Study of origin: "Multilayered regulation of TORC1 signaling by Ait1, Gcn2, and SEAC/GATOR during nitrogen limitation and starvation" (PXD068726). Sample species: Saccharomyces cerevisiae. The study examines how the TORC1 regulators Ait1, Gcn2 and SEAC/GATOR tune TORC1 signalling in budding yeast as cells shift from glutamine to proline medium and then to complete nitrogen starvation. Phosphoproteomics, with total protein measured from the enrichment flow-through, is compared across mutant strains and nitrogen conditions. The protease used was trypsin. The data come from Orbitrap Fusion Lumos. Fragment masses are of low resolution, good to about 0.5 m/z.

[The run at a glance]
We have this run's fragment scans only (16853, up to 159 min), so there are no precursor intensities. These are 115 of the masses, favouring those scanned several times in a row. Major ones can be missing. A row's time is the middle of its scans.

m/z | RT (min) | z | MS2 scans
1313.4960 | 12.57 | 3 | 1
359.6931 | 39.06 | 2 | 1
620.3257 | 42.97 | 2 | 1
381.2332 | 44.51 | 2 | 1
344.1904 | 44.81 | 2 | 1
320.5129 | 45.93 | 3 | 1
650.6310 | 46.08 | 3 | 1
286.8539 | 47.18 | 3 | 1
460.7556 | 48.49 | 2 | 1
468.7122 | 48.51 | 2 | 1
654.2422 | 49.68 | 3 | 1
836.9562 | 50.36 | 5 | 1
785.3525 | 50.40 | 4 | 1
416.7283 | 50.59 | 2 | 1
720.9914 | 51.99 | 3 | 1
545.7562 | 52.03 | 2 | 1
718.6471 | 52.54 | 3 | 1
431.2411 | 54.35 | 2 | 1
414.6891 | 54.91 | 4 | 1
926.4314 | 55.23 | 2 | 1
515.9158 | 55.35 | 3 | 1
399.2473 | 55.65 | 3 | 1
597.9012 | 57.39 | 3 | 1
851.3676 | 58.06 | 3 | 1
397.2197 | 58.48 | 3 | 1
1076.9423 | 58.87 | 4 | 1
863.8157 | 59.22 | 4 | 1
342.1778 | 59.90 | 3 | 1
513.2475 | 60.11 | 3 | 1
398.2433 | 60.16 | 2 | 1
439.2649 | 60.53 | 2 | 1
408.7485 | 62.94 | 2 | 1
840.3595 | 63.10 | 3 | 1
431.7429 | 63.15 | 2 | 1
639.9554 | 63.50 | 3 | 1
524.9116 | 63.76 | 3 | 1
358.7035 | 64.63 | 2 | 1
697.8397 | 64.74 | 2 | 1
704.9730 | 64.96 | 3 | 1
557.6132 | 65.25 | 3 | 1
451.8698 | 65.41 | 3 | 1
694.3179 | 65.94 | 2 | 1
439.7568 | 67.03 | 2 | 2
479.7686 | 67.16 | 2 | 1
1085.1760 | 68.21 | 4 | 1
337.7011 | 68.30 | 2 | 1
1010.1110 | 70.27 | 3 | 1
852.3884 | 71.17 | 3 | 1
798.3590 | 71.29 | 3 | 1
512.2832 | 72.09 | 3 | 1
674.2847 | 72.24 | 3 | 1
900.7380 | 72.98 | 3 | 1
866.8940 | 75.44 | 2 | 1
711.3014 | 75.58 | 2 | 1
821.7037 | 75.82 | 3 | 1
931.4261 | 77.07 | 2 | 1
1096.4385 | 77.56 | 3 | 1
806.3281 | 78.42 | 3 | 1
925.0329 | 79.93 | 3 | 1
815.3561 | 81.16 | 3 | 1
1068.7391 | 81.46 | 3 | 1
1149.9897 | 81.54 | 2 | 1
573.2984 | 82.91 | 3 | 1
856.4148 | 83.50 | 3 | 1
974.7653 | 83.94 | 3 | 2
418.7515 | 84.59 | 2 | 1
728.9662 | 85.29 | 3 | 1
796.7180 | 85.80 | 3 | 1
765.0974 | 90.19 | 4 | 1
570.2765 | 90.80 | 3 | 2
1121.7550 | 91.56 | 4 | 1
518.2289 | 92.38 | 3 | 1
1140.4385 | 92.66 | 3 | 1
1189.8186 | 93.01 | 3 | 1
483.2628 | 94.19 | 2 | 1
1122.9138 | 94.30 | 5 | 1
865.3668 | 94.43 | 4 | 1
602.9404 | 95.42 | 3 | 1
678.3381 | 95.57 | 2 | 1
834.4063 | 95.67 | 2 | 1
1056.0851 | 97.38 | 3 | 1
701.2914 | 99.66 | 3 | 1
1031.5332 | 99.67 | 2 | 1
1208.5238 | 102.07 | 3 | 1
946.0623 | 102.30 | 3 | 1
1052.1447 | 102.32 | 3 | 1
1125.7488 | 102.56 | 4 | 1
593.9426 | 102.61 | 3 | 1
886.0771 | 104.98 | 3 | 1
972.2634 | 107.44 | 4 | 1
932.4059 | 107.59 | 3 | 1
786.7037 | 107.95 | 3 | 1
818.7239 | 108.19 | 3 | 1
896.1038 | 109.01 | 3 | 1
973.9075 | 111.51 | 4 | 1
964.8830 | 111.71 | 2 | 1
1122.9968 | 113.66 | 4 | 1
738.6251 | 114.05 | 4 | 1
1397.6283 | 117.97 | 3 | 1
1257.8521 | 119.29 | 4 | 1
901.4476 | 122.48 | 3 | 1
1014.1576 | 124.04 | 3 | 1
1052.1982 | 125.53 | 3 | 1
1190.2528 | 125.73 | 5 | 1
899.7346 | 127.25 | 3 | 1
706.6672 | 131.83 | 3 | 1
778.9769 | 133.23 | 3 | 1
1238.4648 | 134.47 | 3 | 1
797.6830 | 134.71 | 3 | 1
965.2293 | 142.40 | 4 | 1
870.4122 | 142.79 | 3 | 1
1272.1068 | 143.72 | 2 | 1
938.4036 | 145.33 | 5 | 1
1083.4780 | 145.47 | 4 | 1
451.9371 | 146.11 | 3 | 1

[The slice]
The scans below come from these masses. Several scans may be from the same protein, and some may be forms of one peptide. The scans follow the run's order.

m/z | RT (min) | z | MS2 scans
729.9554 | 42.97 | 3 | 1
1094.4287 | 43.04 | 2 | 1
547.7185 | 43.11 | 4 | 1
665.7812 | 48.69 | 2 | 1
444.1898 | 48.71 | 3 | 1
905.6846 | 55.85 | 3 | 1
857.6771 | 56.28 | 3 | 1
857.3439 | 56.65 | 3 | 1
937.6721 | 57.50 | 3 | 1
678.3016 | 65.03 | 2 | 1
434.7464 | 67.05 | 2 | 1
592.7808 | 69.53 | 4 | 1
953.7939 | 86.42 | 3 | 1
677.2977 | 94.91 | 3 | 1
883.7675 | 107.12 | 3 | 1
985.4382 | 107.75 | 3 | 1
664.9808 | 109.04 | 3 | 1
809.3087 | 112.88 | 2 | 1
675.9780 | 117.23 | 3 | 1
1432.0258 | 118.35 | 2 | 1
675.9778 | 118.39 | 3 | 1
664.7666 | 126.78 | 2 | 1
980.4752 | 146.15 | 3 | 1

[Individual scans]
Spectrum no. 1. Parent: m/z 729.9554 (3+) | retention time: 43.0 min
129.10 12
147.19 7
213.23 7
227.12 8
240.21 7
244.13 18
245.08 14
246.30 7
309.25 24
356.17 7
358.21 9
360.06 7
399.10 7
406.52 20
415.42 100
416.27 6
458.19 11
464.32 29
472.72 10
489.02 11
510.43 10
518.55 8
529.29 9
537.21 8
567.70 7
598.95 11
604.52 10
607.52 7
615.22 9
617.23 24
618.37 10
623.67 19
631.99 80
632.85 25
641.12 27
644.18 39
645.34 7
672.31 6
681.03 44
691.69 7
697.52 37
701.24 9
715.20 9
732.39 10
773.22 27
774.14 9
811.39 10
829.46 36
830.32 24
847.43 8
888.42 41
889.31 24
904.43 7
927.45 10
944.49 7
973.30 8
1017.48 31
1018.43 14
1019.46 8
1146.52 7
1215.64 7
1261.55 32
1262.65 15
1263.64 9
Annotated peaks:
- 147.19: y1 +K
- 715.20: y6
- 358.21: y6²⁺
- 927.45: y8 +PD
- 464.32: y8²⁺
- 458.19: b4
- 529.29: b5 +A
- 644.18: b6 +D
- 773.22: b7 +E
- 888.42: b8 +D
- 1017.48: b9 +E
- 1146.52: b10 +E
- 1261.55: b11 +D
- 604.52: b15³⁺
- 129.10: y1-H2O
- 360.06: y4-H2O
- 617.23: y6-H3PO4
- 309.25: y6-H3PO4²⁺
- 732.39: y7-H3PO4
- 829.46: y8-H3PO4
- 537.21: y10-H3PO4²⁺
- 415.42: y8-H3PO4²⁺ or y7²⁺
- 472.72: y12³⁺ or y9-H3PO4²⁺
- 697.52: p-H3PO4³⁺
- 618.37: y6-H3PO4 13C
- 645.34: b6 13C
- 774.14: b7 13C
- 889.31: b8 13C
- 1018.43: b9 13C
- 1262.65: b11 13C
Top hit: ARDDADEDEEDPDT[Phospho]RSSGK 0.65; else ARDDADEDEEDPDTRS[Phospho]SGK 0.20; else ARDDADEDEEDPDTRSS[Phospho]GK 0.10

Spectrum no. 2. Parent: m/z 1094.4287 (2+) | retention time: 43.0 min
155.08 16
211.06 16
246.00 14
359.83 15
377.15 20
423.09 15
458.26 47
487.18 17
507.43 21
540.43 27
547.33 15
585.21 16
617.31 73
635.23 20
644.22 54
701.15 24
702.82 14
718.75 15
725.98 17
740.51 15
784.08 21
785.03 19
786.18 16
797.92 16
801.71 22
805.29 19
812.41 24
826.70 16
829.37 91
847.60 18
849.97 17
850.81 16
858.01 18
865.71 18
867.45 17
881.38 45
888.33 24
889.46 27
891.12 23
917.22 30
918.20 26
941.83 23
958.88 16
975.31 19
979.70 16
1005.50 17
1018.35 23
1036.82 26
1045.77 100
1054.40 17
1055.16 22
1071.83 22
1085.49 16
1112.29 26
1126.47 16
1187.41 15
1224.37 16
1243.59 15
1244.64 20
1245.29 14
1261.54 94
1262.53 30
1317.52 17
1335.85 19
Annotated peaks:
- 458.26: b4
- 644.22: b6 +AD
- 888.33: b8 +ED
- 1261.54: b11 +EED
- 617.31: y6-H3PO4
- 812.41: y7-H2O
- 829.37: y8-H3PO4
- 1317.52: y12-H3PO4
- 211.06: b2-NH3
- 1243.59: b11-H2O
- 1045.77: p-H3PO4²⁺
- 1085.49: p-H2O²⁺
- 1262.53: b11 13C
Top hit: ARDDADEDEEDPDT[Phospho]RSSGK 0.85

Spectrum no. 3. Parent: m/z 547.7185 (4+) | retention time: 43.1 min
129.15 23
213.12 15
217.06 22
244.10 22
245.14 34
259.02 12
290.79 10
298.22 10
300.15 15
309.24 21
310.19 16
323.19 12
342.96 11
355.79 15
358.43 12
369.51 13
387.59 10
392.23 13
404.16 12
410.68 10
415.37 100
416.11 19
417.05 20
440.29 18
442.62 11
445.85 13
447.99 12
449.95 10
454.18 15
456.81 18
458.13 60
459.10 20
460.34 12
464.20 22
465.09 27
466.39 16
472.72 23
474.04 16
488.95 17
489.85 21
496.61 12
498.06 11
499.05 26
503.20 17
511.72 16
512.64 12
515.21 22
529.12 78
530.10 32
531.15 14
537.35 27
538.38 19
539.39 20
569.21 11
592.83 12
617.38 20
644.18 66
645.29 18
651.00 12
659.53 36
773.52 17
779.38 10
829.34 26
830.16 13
Annotated peaks:
- 651.00: y11²⁺
- 458.13: b4
- 529.12: b5 +A
- 644.18: b6 +D
- 829.34: y8-H3PO4
- 659.53: y12-H3PO4²⁺
- 415.37: y8-H3PO4²⁺ or y7²⁺
- 472.72: y12³⁺ or y9-H3PO4²⁺
- 459.10: b4 13C
- 530.10: b5 13C
- 645.29: b6 13C
Top hit: ARDDADEDEEDPDT[Phospho]RSSGK 0.75; else ARDDADEDEEDPDTRSS[Phospho]GK 0.10; else ARDDADEDEEDPDTRS[Phospho]SGK 0.10

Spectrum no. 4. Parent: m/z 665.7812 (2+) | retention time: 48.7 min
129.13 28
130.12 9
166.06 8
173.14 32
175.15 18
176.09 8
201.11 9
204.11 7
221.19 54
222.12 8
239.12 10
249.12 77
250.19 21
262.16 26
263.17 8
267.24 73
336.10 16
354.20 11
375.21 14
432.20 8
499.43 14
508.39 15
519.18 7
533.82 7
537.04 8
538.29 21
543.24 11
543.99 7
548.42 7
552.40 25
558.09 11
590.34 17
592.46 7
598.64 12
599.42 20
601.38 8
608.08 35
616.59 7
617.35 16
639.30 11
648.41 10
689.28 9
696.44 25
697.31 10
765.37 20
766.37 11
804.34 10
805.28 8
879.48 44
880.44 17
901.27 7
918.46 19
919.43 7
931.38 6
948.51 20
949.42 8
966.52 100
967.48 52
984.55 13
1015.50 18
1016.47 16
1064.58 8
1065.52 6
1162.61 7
Annotated peaks:
- 175.15: y1 +R
- 262.16: y2 +S
- 375.21: y3 +I
- 538.29: y4 +Y
- 639.30: y5 +T
- 696.44: y6 +G
- 432.20: y7²⁺ +S[Phospho]
- 1064.58: y9 +SN
- 601.38: y10²⁺ +H
- 267.24: b2 +EH
- 354.20: b3 +S
- 765.37: y7-H3PO4
- 879.48: y8-H3PO4
- 966.52: y9-H3PO4
- 552.40: y10-H3PO4²⁺
- 592.46: y10-H2O²⁺
- 249.12: b2-H2O
- 336.10: b3-H2O
- 239.12: a2
- 697.31: y6 13C
- 766.37: y7-H3PO4 13C
- 880.44: y8-H3PO4 13C
- 967.48: y9-H3PO4 13C
- 1065.52: y9 13C
Top hit: EHSNS[Phospho]GTYISR 0.95

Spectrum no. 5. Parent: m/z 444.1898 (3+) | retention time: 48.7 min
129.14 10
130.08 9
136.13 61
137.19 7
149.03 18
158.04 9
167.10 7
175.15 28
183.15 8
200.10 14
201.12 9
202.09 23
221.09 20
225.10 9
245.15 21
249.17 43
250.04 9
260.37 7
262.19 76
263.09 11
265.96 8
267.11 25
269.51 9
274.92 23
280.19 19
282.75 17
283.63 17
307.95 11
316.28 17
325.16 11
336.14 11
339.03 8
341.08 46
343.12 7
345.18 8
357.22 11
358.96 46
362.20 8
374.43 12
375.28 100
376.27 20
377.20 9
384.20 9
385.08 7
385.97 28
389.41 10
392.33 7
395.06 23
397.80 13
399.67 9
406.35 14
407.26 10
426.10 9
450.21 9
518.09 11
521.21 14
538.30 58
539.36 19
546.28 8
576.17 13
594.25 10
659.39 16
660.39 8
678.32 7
The same neutral mass as scan 4, at another charge and at about the same time. Shared peaks include that scan's b2, y1, y2, y3 and y4.
Annotated peaks:
- 175.15: y1 +R
- 262.19: y2 +S
- 375.28: y3 +I
- 538.30: y4 +Y
- 267.11: b2 +EH
- 245.15: y2-NH3
- 357.22: y3-H2O
- 678.32: y6-H2O
- 249.17: b2-H2O
- 336.14: b3-H2O
- 450.21: b4-H2O
- 594.25: b6-H3PO4
- 136.13: immonium Y
- 376.27: y3 13C
- 539.36: y4 13C
Top hit: EHSNS[Phospho]GTYISR 0.50; else EHS[Phospho]NSGTYISR 0.40; else EHSNSGT[Phospho]YISR 0.05

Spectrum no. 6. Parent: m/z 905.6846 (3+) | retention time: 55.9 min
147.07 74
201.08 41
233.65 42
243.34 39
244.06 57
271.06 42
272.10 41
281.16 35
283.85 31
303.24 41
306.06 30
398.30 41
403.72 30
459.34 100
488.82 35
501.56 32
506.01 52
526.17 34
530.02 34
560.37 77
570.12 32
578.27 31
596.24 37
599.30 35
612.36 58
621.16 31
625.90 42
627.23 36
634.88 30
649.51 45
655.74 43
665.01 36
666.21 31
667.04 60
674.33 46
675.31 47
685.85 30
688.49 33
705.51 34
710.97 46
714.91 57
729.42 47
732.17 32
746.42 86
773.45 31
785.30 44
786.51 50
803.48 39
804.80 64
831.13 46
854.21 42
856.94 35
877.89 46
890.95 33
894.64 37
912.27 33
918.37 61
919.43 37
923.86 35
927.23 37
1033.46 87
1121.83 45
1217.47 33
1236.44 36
Annotated peaks:
- 303.24: y2 +QR
- 459.34: y4 +GV
- 560.37: y5 +T
- 674.33: y6 +N
- 803.48: y7 +E
- 918.37: y8 +D
- 1033.46: y9 +D
- 854.21: y15²⁺
- 919.43: y8 13C
Top hit: MSAC[Carbamidomethyl]NSNENNENDDSDDENTGVQR 0.90

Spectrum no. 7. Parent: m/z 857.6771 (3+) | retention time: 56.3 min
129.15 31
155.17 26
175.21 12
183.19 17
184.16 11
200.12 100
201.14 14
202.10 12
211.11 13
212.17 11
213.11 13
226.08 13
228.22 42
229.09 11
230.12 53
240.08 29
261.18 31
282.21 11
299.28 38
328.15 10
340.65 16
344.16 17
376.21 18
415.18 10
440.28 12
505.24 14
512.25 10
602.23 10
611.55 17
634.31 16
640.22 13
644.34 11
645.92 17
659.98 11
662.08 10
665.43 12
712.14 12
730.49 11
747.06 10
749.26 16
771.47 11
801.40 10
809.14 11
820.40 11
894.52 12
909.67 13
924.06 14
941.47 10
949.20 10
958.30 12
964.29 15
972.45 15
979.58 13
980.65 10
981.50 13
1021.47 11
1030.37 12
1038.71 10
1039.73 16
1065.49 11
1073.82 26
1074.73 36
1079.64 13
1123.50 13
Annotated peaks:
- 261.18: y2 +NK
- 376.21: y3 +D
- 505.24: y4 +E
- 634.31: y5 +E
- 749.26: y6 +D
- 820.40: y7 +A
- 228.22: b2 +NL
- 299.28: b3 +A
- 129.15: y1-H2O
- 801.40: y14-H3PO4²⁺
- 211.11: b2-NH3
- 282.21: b3-NH3
- 941.47: b9-NH3
- 200.12: a2
Top hit: NLATQTQNSSKQDS[Phospho]S[Phospho]ADEEDNK via the M+1 peak 0.25; else NLATQTQNSS[Phospho]KQDSS[Phospho]ADEEDNK via the M+1 peak 0.20; else NLATQTQNSS[Phospho]KQDS[Phospho]SADEEDNK via the M+1 peak 0.20; else NLATQTQNS[Phospho]SKQDSS[Phospho]ADEEDNK via the M+1 peak 0.10

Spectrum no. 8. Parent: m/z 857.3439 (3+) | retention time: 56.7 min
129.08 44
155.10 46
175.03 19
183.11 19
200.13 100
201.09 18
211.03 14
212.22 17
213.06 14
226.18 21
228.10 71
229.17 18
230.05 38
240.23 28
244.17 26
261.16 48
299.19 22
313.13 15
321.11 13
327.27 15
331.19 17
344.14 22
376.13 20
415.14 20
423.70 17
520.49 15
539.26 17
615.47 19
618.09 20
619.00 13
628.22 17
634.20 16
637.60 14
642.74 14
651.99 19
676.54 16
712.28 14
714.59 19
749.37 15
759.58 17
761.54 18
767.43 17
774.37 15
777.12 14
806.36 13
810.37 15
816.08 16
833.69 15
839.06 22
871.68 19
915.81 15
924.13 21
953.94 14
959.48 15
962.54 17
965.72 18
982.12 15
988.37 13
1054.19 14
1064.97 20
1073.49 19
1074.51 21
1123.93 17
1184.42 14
Annotated peaks:
- 261.16: y2 +NK
- 376.13: y3 +D
- 634.20: y5 +EE
- 1074.51: y9
- 810.37: y14²⁺
- 982.12: y17²⁺ +TQN
- 228.10: b2 +NL
- 299.19: b3 +A
- 129.08: y1-H2O
- 244.17: y2-NH3
- 761.54: y14-H3PO4²⁺
- 200.13: a2
Top hit: NLAT[Phospho]QTQNSSKQDSS[Phospho]ADEEDNK 0.20; else NLAT[Phospho]QTQNSSKQDS[Phospho]SADEEDNK 0.15; else NLATQT[Phospho]QNSSKQDSS[Phospho]ADEEDNK 0.15; else NLATQT[Phospho]QNSSKQDS[Phospho]SADEEDNK 0.10

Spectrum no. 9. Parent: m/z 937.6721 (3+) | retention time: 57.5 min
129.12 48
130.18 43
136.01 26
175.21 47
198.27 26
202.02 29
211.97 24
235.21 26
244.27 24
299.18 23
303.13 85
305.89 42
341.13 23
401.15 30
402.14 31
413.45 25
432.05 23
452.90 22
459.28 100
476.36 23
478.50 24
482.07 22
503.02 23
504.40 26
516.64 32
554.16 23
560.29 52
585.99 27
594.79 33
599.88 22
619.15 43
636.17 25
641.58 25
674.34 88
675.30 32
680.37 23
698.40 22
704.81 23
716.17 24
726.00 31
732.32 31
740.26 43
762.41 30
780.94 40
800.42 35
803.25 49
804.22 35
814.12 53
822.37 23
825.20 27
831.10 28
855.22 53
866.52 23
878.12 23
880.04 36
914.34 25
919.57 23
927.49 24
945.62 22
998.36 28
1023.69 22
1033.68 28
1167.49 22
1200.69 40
Against scan 6, this peptide measures about 95.96 Da heavier. Shared peaks include scan 6's y2, y4, y5, y6 and y7.
Annotated peaks:
- 175.21: y1 +R
- 303.13: y2 +Q
- 402.14: y3 +V
- 459.28: y4 +G
- 560.29: y5 +T
- 674.34: y6 +N
- 803.25: y7 +E
- 1200.69: y10 +S[Phospho]DD
- 716.17: y12²⁺ +DD
- 235.21: b2 +M[Oxidation]S
- 305.89: b3 +A
- 675.30: y6 13C
Top hit: M[Oxidation]SAC[Carbamidomethyl]NSNENNENDDS[Phospho]DDENTGVQR 0.65; else M[Oxidation]SAC[Carbamidomethyl]NS[Phospho]NENNENDDSDDENTGVQR 0.30; else M[Oxidation]S[Phospho]AC[Carbamidomethyl]NSNENNENDDSDDENTGVQR 0.05

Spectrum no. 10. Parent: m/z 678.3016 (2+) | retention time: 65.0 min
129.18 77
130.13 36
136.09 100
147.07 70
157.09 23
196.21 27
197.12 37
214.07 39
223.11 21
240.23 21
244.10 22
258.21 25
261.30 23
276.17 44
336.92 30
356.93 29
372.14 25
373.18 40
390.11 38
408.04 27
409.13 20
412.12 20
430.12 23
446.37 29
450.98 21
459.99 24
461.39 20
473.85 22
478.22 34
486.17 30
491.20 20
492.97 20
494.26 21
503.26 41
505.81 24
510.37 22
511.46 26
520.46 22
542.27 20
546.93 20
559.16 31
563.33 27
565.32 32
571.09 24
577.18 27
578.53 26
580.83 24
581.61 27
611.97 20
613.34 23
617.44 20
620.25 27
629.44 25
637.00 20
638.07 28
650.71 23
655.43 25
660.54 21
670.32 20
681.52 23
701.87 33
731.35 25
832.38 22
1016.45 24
Annotated peaks:
- 147.07: y1 +K
- 276.17: y2 +E
- 390.11: y3 +N
- 503.26: y4 +L
- 617.44: y5 +N
- 731.35: y6 +N
- 832.38: y7 +T
- 129.18: y1-H2O
- 258.21: y2-H2O
- 372.14: y3-H2O
- 486.17: y4-NH3
- 1016.45: y9-H3PO4
- 565.32: y10-H3PO4²⁺
- 214.07: a2
- 629.44: p-H3PO4²⁺
Top hit: QLS[Phospho]DTNNLNEK 0.95

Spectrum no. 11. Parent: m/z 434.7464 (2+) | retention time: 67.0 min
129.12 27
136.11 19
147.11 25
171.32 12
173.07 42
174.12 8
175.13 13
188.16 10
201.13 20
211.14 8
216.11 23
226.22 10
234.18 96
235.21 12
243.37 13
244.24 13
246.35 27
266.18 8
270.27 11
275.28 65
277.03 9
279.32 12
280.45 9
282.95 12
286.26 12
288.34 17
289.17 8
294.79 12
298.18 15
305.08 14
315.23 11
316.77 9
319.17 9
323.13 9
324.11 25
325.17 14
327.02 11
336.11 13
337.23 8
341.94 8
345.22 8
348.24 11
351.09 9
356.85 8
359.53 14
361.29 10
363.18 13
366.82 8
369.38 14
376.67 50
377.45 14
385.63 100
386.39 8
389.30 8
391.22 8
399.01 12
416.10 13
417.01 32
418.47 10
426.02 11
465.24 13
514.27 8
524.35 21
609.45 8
Annotated peaks: nothing assigned
Top hit: none found

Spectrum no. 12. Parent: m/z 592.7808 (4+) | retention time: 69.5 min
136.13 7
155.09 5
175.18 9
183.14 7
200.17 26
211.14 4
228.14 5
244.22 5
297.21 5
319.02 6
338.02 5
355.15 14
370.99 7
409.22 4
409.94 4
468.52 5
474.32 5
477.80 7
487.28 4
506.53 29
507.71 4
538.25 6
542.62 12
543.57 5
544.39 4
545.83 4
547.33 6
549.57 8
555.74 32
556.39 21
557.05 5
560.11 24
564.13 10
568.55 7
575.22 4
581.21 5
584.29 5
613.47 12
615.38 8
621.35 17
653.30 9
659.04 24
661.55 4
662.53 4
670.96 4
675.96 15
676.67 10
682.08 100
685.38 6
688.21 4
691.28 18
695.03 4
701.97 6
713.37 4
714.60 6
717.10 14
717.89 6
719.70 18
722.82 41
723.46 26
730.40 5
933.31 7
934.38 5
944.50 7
Annotated peaks:
- 175.18: y1 +R
- 487.28: y4 +GVR
- 730.40: y6 +NE
- 506.53: y9²⁺ +GHS
- 555.74: y10²⁺ +V
- 613.47: y11²⁺ +D
- 695.03: y12²⁺ +Y
- 228.14: b2 +NL
- 713.37: y6-NH3
- 682.08: y18-H3PO4³⁺
- 211.14: b2-NH3
- 297.21: b3-H3PO4
- 653.30: b6-H3PO4
- 200.17: a2
- 659.04: b12-H3PO4²⁺ or y17³⁺
- 136.13: immonium Y
Top hit: NLS[Phospho]LSRDNYDVGHSNEGVRR 0.65; else NLSLS[Phospho]RDNYDVGHSNEGVRR 0.25; else NLSLSRDNY[Phospho]DVGHSNEGVRR 0.05

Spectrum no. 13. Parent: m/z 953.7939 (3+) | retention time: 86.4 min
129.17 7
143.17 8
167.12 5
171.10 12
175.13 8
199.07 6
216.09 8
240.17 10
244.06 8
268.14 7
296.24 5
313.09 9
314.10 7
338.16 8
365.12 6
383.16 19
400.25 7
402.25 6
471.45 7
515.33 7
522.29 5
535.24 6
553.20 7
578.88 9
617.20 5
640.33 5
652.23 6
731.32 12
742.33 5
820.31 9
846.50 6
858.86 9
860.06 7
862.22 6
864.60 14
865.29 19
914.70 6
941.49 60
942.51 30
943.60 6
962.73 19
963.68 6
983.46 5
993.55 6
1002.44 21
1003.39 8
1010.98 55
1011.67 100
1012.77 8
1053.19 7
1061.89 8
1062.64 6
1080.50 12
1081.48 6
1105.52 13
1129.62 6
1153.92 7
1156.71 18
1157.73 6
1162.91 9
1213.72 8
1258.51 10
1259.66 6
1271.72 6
Annotated peaks:
- 175.13: y1 +R
- 402.25: y3 +NL
- 515.33: y4 +I
- 731.32: y6 +SE
- 941.49: y8 +PI
- 471.45: y8²⁺
- 1156.71: y10 +SK
- 578.88: y10²⁺
- 1271.72: y11 +D
- 962.73: y17²⁺
- 1010.98: y18²⁺ +P
- 1105.52: y20²⁺ +ST
- 1162.91: y21²⁺ +D
- 171.10: b2 +AV
- 338.16: b3 +S[Phospho]
- 240.17: b3-H3PO4
- 553.20: b6-H3PO4
- 143.17: a2
- 820.31: b23³⁺ or y14²⁺
- 942.51: y8 13C
- 1157.73: y10 13C
Top hit: AVS[Phospho]PTDSTPPSTHTEDSKPISEINLR 0.95

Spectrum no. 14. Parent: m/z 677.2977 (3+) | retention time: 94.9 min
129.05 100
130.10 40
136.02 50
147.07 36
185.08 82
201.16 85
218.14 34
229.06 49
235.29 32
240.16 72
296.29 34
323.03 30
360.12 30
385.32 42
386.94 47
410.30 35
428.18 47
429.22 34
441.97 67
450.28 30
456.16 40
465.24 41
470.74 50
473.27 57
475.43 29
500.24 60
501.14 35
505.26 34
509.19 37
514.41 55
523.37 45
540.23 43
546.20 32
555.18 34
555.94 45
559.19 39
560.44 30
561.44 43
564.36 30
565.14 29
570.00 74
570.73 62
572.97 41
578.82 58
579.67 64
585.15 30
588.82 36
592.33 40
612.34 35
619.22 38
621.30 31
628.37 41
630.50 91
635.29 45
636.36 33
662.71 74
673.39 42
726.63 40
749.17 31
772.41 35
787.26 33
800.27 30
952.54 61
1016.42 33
Annotated peaks: nothing assigned
Top hit: not identified

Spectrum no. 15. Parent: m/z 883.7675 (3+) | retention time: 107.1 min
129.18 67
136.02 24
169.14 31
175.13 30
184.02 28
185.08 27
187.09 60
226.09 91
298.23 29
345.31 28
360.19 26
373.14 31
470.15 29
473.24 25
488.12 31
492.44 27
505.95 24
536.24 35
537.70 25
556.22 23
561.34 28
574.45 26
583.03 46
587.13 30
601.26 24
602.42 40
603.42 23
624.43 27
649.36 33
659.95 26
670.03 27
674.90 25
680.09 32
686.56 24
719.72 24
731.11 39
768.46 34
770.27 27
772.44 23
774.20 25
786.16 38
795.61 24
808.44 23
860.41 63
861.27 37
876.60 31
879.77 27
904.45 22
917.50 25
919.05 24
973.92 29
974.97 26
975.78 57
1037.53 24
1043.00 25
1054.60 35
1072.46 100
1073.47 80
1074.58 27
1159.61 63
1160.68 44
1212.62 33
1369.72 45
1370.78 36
Annotated peaks:
- 175.13: y1 +R
- 360.19: y3 +GQ
- 473.24: y4 +L
- 602.42: y5 +E
- 731.11: y6 +E
- 860.41: y7 +E
- 1072.46: y9 +PD
- 1159.61: y10 +S
- 1369.72: y12 +PI
- 919.05: y16²⁺
- 187.09: b2 +VS
- 373.14: b4 +GE
- 488.12: b5 +D
- 587.13: b6 +V
- 169.14: b2-H2O
- 226.09: b3-H2O
- 470.15: b5-H2O
- 975.78: y17²⁺ or b19-H3PO4²⁺
- 861.27: y7 13C
- 1073.47: y9 13C
- 1160.68: y10 13C
- 1370.78: y12 13C
Top hit: VSGEDVIIGKTT[Phospho]PISPDEEELGQR 0.75; else VSGEDVIIGKT[Phospho]TPISPDEEELGQR 0.15; else VSGEDVIIGKTTPIS[Phospho]PDEEELGQR 0.10

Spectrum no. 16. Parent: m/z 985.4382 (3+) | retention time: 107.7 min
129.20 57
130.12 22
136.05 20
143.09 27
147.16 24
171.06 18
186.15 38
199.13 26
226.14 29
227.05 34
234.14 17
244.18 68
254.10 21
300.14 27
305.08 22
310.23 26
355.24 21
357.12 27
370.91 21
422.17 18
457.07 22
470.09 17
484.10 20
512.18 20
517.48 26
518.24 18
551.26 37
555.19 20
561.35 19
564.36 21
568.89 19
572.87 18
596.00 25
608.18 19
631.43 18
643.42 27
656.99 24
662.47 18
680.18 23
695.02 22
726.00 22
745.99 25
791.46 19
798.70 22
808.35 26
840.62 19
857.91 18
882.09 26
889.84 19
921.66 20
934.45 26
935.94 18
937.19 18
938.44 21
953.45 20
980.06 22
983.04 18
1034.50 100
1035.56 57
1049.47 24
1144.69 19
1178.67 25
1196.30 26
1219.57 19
Annotated peaks:
- 147.16: y1 +K
- 310.23: y2 +Y
- 551.26: y4 +LQ
- 808.35: y6 +QE
- 1034.50: y8 +PE
- 1219.57: y10 +GQ
- 186.15: b2 +GQ
- 129.20: y1-H2O
- 791.46: y6-NH3
- 355.24: b7-H3PO4²⁺
- 938.44: b9-H3PO4
- 745.99: b13-H2O²⁺
- 136.05: immonium Y
- 1035.56: y8 13C
Top hit: GQS[Phospho]ALNRDNSFAS[Phospho]INGQPEQELQYK 0.50; else GQS[Phospho]ALNRDNS[Phospho]FASINGQPEQELQYK 0.35

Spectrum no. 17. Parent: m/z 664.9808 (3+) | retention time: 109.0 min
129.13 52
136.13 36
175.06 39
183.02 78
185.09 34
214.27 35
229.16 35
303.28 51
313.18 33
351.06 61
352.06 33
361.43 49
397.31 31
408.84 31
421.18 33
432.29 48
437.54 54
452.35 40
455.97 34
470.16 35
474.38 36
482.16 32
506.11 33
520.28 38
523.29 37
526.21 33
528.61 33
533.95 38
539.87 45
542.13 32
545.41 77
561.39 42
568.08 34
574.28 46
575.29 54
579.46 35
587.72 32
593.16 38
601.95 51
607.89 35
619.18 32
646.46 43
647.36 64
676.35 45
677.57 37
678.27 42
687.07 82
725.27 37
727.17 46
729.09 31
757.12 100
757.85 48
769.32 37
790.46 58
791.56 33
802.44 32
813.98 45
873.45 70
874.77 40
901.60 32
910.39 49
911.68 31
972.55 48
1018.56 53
Annotated peaks:
- 175.06: y1 +R
- 303.28: y2 +Q
- 432.29: y3 +E
- 545.41: y4 +I
- 676.35: y5 +M
- 790.46: y6 +N
- 1018.56: y8 +VE
- 687.07: y11²⁺ +PEK
- 523.29: b6-H3PO4
- 791.56: y6 13C
Top hit: GDPLGT[Phospho]PEKVENMIEQR 0.99

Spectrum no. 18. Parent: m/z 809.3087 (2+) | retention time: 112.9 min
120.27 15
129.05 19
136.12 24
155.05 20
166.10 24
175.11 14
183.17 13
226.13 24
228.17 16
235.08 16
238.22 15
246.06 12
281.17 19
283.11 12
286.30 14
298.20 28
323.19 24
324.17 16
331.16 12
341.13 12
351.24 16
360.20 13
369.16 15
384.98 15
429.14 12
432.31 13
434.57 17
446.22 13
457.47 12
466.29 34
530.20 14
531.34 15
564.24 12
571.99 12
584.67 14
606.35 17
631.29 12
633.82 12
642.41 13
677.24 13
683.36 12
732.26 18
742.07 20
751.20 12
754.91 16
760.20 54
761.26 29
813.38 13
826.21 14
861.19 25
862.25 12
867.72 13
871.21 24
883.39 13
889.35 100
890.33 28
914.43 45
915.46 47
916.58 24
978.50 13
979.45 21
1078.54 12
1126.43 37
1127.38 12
Annotated peaks:
- 166.10: y1 +F
- 281.17: y2 +D
- 286.30: b2 +ER
- 530.20: b4 +ED
- 889.35: b7 +DDE
- 631.29: y6-H3PO4
- 1126.43: b10-H3PO4
- 120.27: immonium F
- 890.33: b7 13C
- 1127.38: b10-H3PO4 13C
Top hit: EREDDDEPAS[Phospho]LDF 0.99

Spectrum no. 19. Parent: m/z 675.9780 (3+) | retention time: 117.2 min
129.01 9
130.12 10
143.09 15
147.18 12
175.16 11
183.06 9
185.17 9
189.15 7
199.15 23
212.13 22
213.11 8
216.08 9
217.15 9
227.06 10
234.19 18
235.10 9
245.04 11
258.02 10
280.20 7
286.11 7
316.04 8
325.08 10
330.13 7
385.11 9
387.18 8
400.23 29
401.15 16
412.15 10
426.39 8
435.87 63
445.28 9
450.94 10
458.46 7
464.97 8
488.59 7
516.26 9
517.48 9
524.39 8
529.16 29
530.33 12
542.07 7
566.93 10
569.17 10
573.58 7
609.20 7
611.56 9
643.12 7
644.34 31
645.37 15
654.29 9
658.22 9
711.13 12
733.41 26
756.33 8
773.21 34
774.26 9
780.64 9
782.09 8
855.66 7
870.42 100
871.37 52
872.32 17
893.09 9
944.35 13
Annotated peaks:
- 175.16: y1 +R
- 400.23: y3 +PQ
- 644.34: y5 +DE
- 773.21: y6 +E
- 870.42: y7 +P
- 435.87: y7²⁺
- 189.15: b2 +TS
- 464.97: b8²⁺
- 286.11: y2-NH3
- 756.33: y6-NH3
- 733.41: b7-H3PO4
- 387.18: b4-NH3 or y6²⁺
- 529.16: y4 or b10-H3PO4²⁺
- 645.37: y5 13C
- 774.26: y6 13C
- 871.37: y7 13C
Top hit: TSSQLS[Phospho]FPNIPEDEPQR via the M+1 peak 0.70; else TSS[Phospho]QLSFPNIPEDEPQR via the M+1 peak 0.20

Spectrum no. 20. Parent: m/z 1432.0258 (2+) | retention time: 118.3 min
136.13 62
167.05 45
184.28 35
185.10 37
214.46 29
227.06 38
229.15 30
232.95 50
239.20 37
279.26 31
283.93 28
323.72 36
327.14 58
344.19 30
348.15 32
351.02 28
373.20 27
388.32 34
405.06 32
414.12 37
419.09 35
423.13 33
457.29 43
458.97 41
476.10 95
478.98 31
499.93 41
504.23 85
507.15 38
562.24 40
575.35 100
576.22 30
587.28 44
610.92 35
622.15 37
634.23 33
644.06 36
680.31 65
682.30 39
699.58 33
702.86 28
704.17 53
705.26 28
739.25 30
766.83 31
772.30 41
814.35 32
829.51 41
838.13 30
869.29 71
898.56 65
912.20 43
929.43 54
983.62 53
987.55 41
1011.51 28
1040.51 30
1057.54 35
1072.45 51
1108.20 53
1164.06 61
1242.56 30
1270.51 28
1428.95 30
Annotated peaks:
- 279.26: y2 +ME
- 507.15: y4 +VE
- 622.15: y5 +D
- 457.29: b4
- 929.43: b8
- 1057.54: b9 +Q
- 227.06: b2-NH3
- 283.93: b3-NH3
- 682.30: b6-NH3
- 1040.51: b9-NH3
- 1072.45: b19-H3PO4²⁺
- 136.13: immonium Y
Top hit: QDGRLETEQS[Phospho]DGEEEAGYS[Phospho]DVEME 0.50; else QDGRLETEQSDGEEEAGY[Phospho]S[Phospho]DVEME 0.30; else QDGRLETEQS[Phospho]DGEEEAGY[Phospho]SDVEME 0.10

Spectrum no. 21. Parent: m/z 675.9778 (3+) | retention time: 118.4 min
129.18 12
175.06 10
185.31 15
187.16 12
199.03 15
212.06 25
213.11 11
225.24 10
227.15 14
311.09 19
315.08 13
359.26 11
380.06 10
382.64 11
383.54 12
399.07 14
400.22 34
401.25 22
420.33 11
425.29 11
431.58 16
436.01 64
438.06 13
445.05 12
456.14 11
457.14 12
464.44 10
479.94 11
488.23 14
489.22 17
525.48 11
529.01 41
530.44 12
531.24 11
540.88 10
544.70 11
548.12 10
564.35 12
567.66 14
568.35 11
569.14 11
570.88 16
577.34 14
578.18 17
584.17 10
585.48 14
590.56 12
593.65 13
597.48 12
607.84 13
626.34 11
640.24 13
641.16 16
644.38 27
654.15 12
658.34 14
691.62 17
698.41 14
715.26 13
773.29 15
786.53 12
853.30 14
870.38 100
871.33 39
Annotated peaks:
- 175.06: y1 +R
- 400.22: y3 +PQ
- 644.38: y5 +DE
- 773.29: y6 +E
- 870.38: y7 +P
- 436.01: y7²⁺
- 529.01: b10-H3PO4²⁺
- 489.22: a5
- 871.33: y7 13C
Top hit: TSSQLS[Phospho]FPNIPEDEPQR via the M+1 peak 0.25; else TS[Phospho]SQLSFPNIPEDEPQR via the M+1 peak 0.25; else T[Phospho]SSQLSFPNIPEDEPQR via the M+1 peak 0.20; else TSS[Phospho]QLSFPNIPEDEPQR via the M+1 peak 0.15

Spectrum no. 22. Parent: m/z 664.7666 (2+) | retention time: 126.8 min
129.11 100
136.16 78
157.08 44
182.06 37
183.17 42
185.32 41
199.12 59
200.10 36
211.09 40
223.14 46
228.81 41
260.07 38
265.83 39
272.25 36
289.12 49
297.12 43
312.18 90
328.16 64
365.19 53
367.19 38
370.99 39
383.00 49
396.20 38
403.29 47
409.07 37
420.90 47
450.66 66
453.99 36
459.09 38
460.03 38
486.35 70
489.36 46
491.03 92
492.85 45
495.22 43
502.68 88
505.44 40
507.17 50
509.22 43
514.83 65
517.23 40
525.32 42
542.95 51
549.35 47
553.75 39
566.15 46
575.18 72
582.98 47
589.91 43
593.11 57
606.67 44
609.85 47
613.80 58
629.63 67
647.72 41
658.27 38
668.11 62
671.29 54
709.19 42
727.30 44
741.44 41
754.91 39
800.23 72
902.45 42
Annotated peaks: nothing assigned
Top hit: no reliable match

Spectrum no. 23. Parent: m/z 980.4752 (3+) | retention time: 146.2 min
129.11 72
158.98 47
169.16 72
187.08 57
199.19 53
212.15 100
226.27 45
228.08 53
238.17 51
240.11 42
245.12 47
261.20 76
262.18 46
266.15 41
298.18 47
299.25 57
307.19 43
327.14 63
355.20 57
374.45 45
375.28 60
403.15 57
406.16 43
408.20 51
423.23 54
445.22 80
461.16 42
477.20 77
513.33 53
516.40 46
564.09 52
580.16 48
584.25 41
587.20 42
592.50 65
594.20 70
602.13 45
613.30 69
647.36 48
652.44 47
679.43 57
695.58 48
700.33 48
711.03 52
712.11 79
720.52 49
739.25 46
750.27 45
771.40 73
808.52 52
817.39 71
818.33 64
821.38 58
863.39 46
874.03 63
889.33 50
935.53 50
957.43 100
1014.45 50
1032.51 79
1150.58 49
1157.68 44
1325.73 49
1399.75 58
Annotated peaks:
- 261.20: y2 +NK
- 445.22: y4 +AL
- 516.40: y5 +A
- 587.20: y6 +A
- 700.33: y7 +L
- 771.40: y8 +A
- 957.43: y10 +AD
- 1325.73: y14
- 817.39: y18²⁺
- 187.08: b2 +GE
- 935.53: b22²⁺
- 158.98: a2
- 1157.68: y12 or y26²⁺
Top hit: GESASPPAAAGN[Deamidated]GGT[Phospho]PGGPPASLADALAAALNK 0.70; else GESAS[Phospho]PPAAAGNGGTPGGPPASLADALAAALNK via the M+1 peak 0.10

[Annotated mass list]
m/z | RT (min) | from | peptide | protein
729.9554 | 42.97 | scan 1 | ARDDADEDEEDPDT[Phospho]RSSGK (site uncertain) | VMA2
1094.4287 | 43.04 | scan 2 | ARDDADEDEEDPDT[Phospho]RSSGK | VMA2
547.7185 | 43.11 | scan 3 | ARDDADEDEEDPDT[Phospho]RSSGK (site uncertain) | VMA2
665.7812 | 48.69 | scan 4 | EHSNS[Phospho]GTYISR | PAL1
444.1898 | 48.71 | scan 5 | EHSNS[Phospho]GTYISR (site uncertain) | PAL1
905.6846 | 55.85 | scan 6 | MSAC[Carbamidomethyl]NSNENNENDDSDDENTGVQR | PCL6
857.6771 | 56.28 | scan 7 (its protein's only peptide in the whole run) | NLATQTQNSSKQDS[Phospho]S[Phospho]ADEEDNK via the M+1 peak (only a guess) | SYF2, if the peptide is right (rests on one peptide)
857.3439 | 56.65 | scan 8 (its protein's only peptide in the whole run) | NLAT[Phospho]QTQNSSKQDSS[Phospho]ADEEDNK (only a guess) | SYF2, if the peptide is right (rests on one peptide)
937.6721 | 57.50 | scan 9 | M[Oxidation]SAC[Carbamidomethyl]NSNENNENDDS[Phospho]DDENTGVQR (site uncertain) | PCL6
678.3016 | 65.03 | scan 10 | QLS[Phospho]DTNNLNEK | PCL6
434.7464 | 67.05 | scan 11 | no label | -
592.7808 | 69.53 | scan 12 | NLS[Phospho]LSRDNYDVGHSNEGVRR (site uncertain) | PAL1
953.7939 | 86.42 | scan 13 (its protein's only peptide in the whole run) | AVS[Phospho]PTDSTPPSTHTEDSKPISEINLR | TY1B-PR3 (or a close relative) (rests on one peptide)
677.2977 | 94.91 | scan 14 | no label | -
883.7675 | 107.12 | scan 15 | VSGEDVIIGKTT[Phospho]PISPDEEELGQR (site uncertain) | RPB2
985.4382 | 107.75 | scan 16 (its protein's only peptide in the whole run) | GQS[Phospho]ALNRDNSFAS[Phospho]INGQPEQELQYK (site uncertain) | RTT106 (rests on one peptide)
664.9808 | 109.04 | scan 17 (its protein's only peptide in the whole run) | GDPLGT[Phospho]PEKVENMIEQR | SNT1 (rests on one peptide)
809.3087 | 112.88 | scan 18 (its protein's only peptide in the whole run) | EREDDDEPAS[Phospho]LDF | PRI1 (rests on one peptide)
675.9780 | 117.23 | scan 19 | TSSQLS[Phospho]FPNIPEDEPQR via the M+1 peak (site uncertain) | PAL1
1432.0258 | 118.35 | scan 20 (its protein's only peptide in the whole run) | QDGRLETEQS[Phospho]DGEEEAGYS[Phospho]DVEME (site uncertain) | UTP5 (rests on one peptide)
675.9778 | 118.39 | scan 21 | TSSQLS[Phospho]FPNIPEDEPQR via the M+1 peak (site uncertain) | PAL1
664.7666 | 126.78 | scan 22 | no label | -
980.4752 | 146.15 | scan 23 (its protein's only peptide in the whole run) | GESASPPAAAGN[Deamidated]GGT[Phospho]PGGPPASLADALAAALNK (uncertain) | LAS17, if the peptide is right (rests on one peptide)

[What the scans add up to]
- Scans 4, 5, 12, 19 and 21: 3 peptides of Protein PAL1 (PAL1, Q05518). These scans cover residues 59-75, 193-203 and 414-433 of its 499 residues.
- Scans 6, 9 and 10: 2 peptides of PHO85 cyclin-6 (PCL6, P40038). These scans cover residues 122-132 and 298-321 of its 420 residues.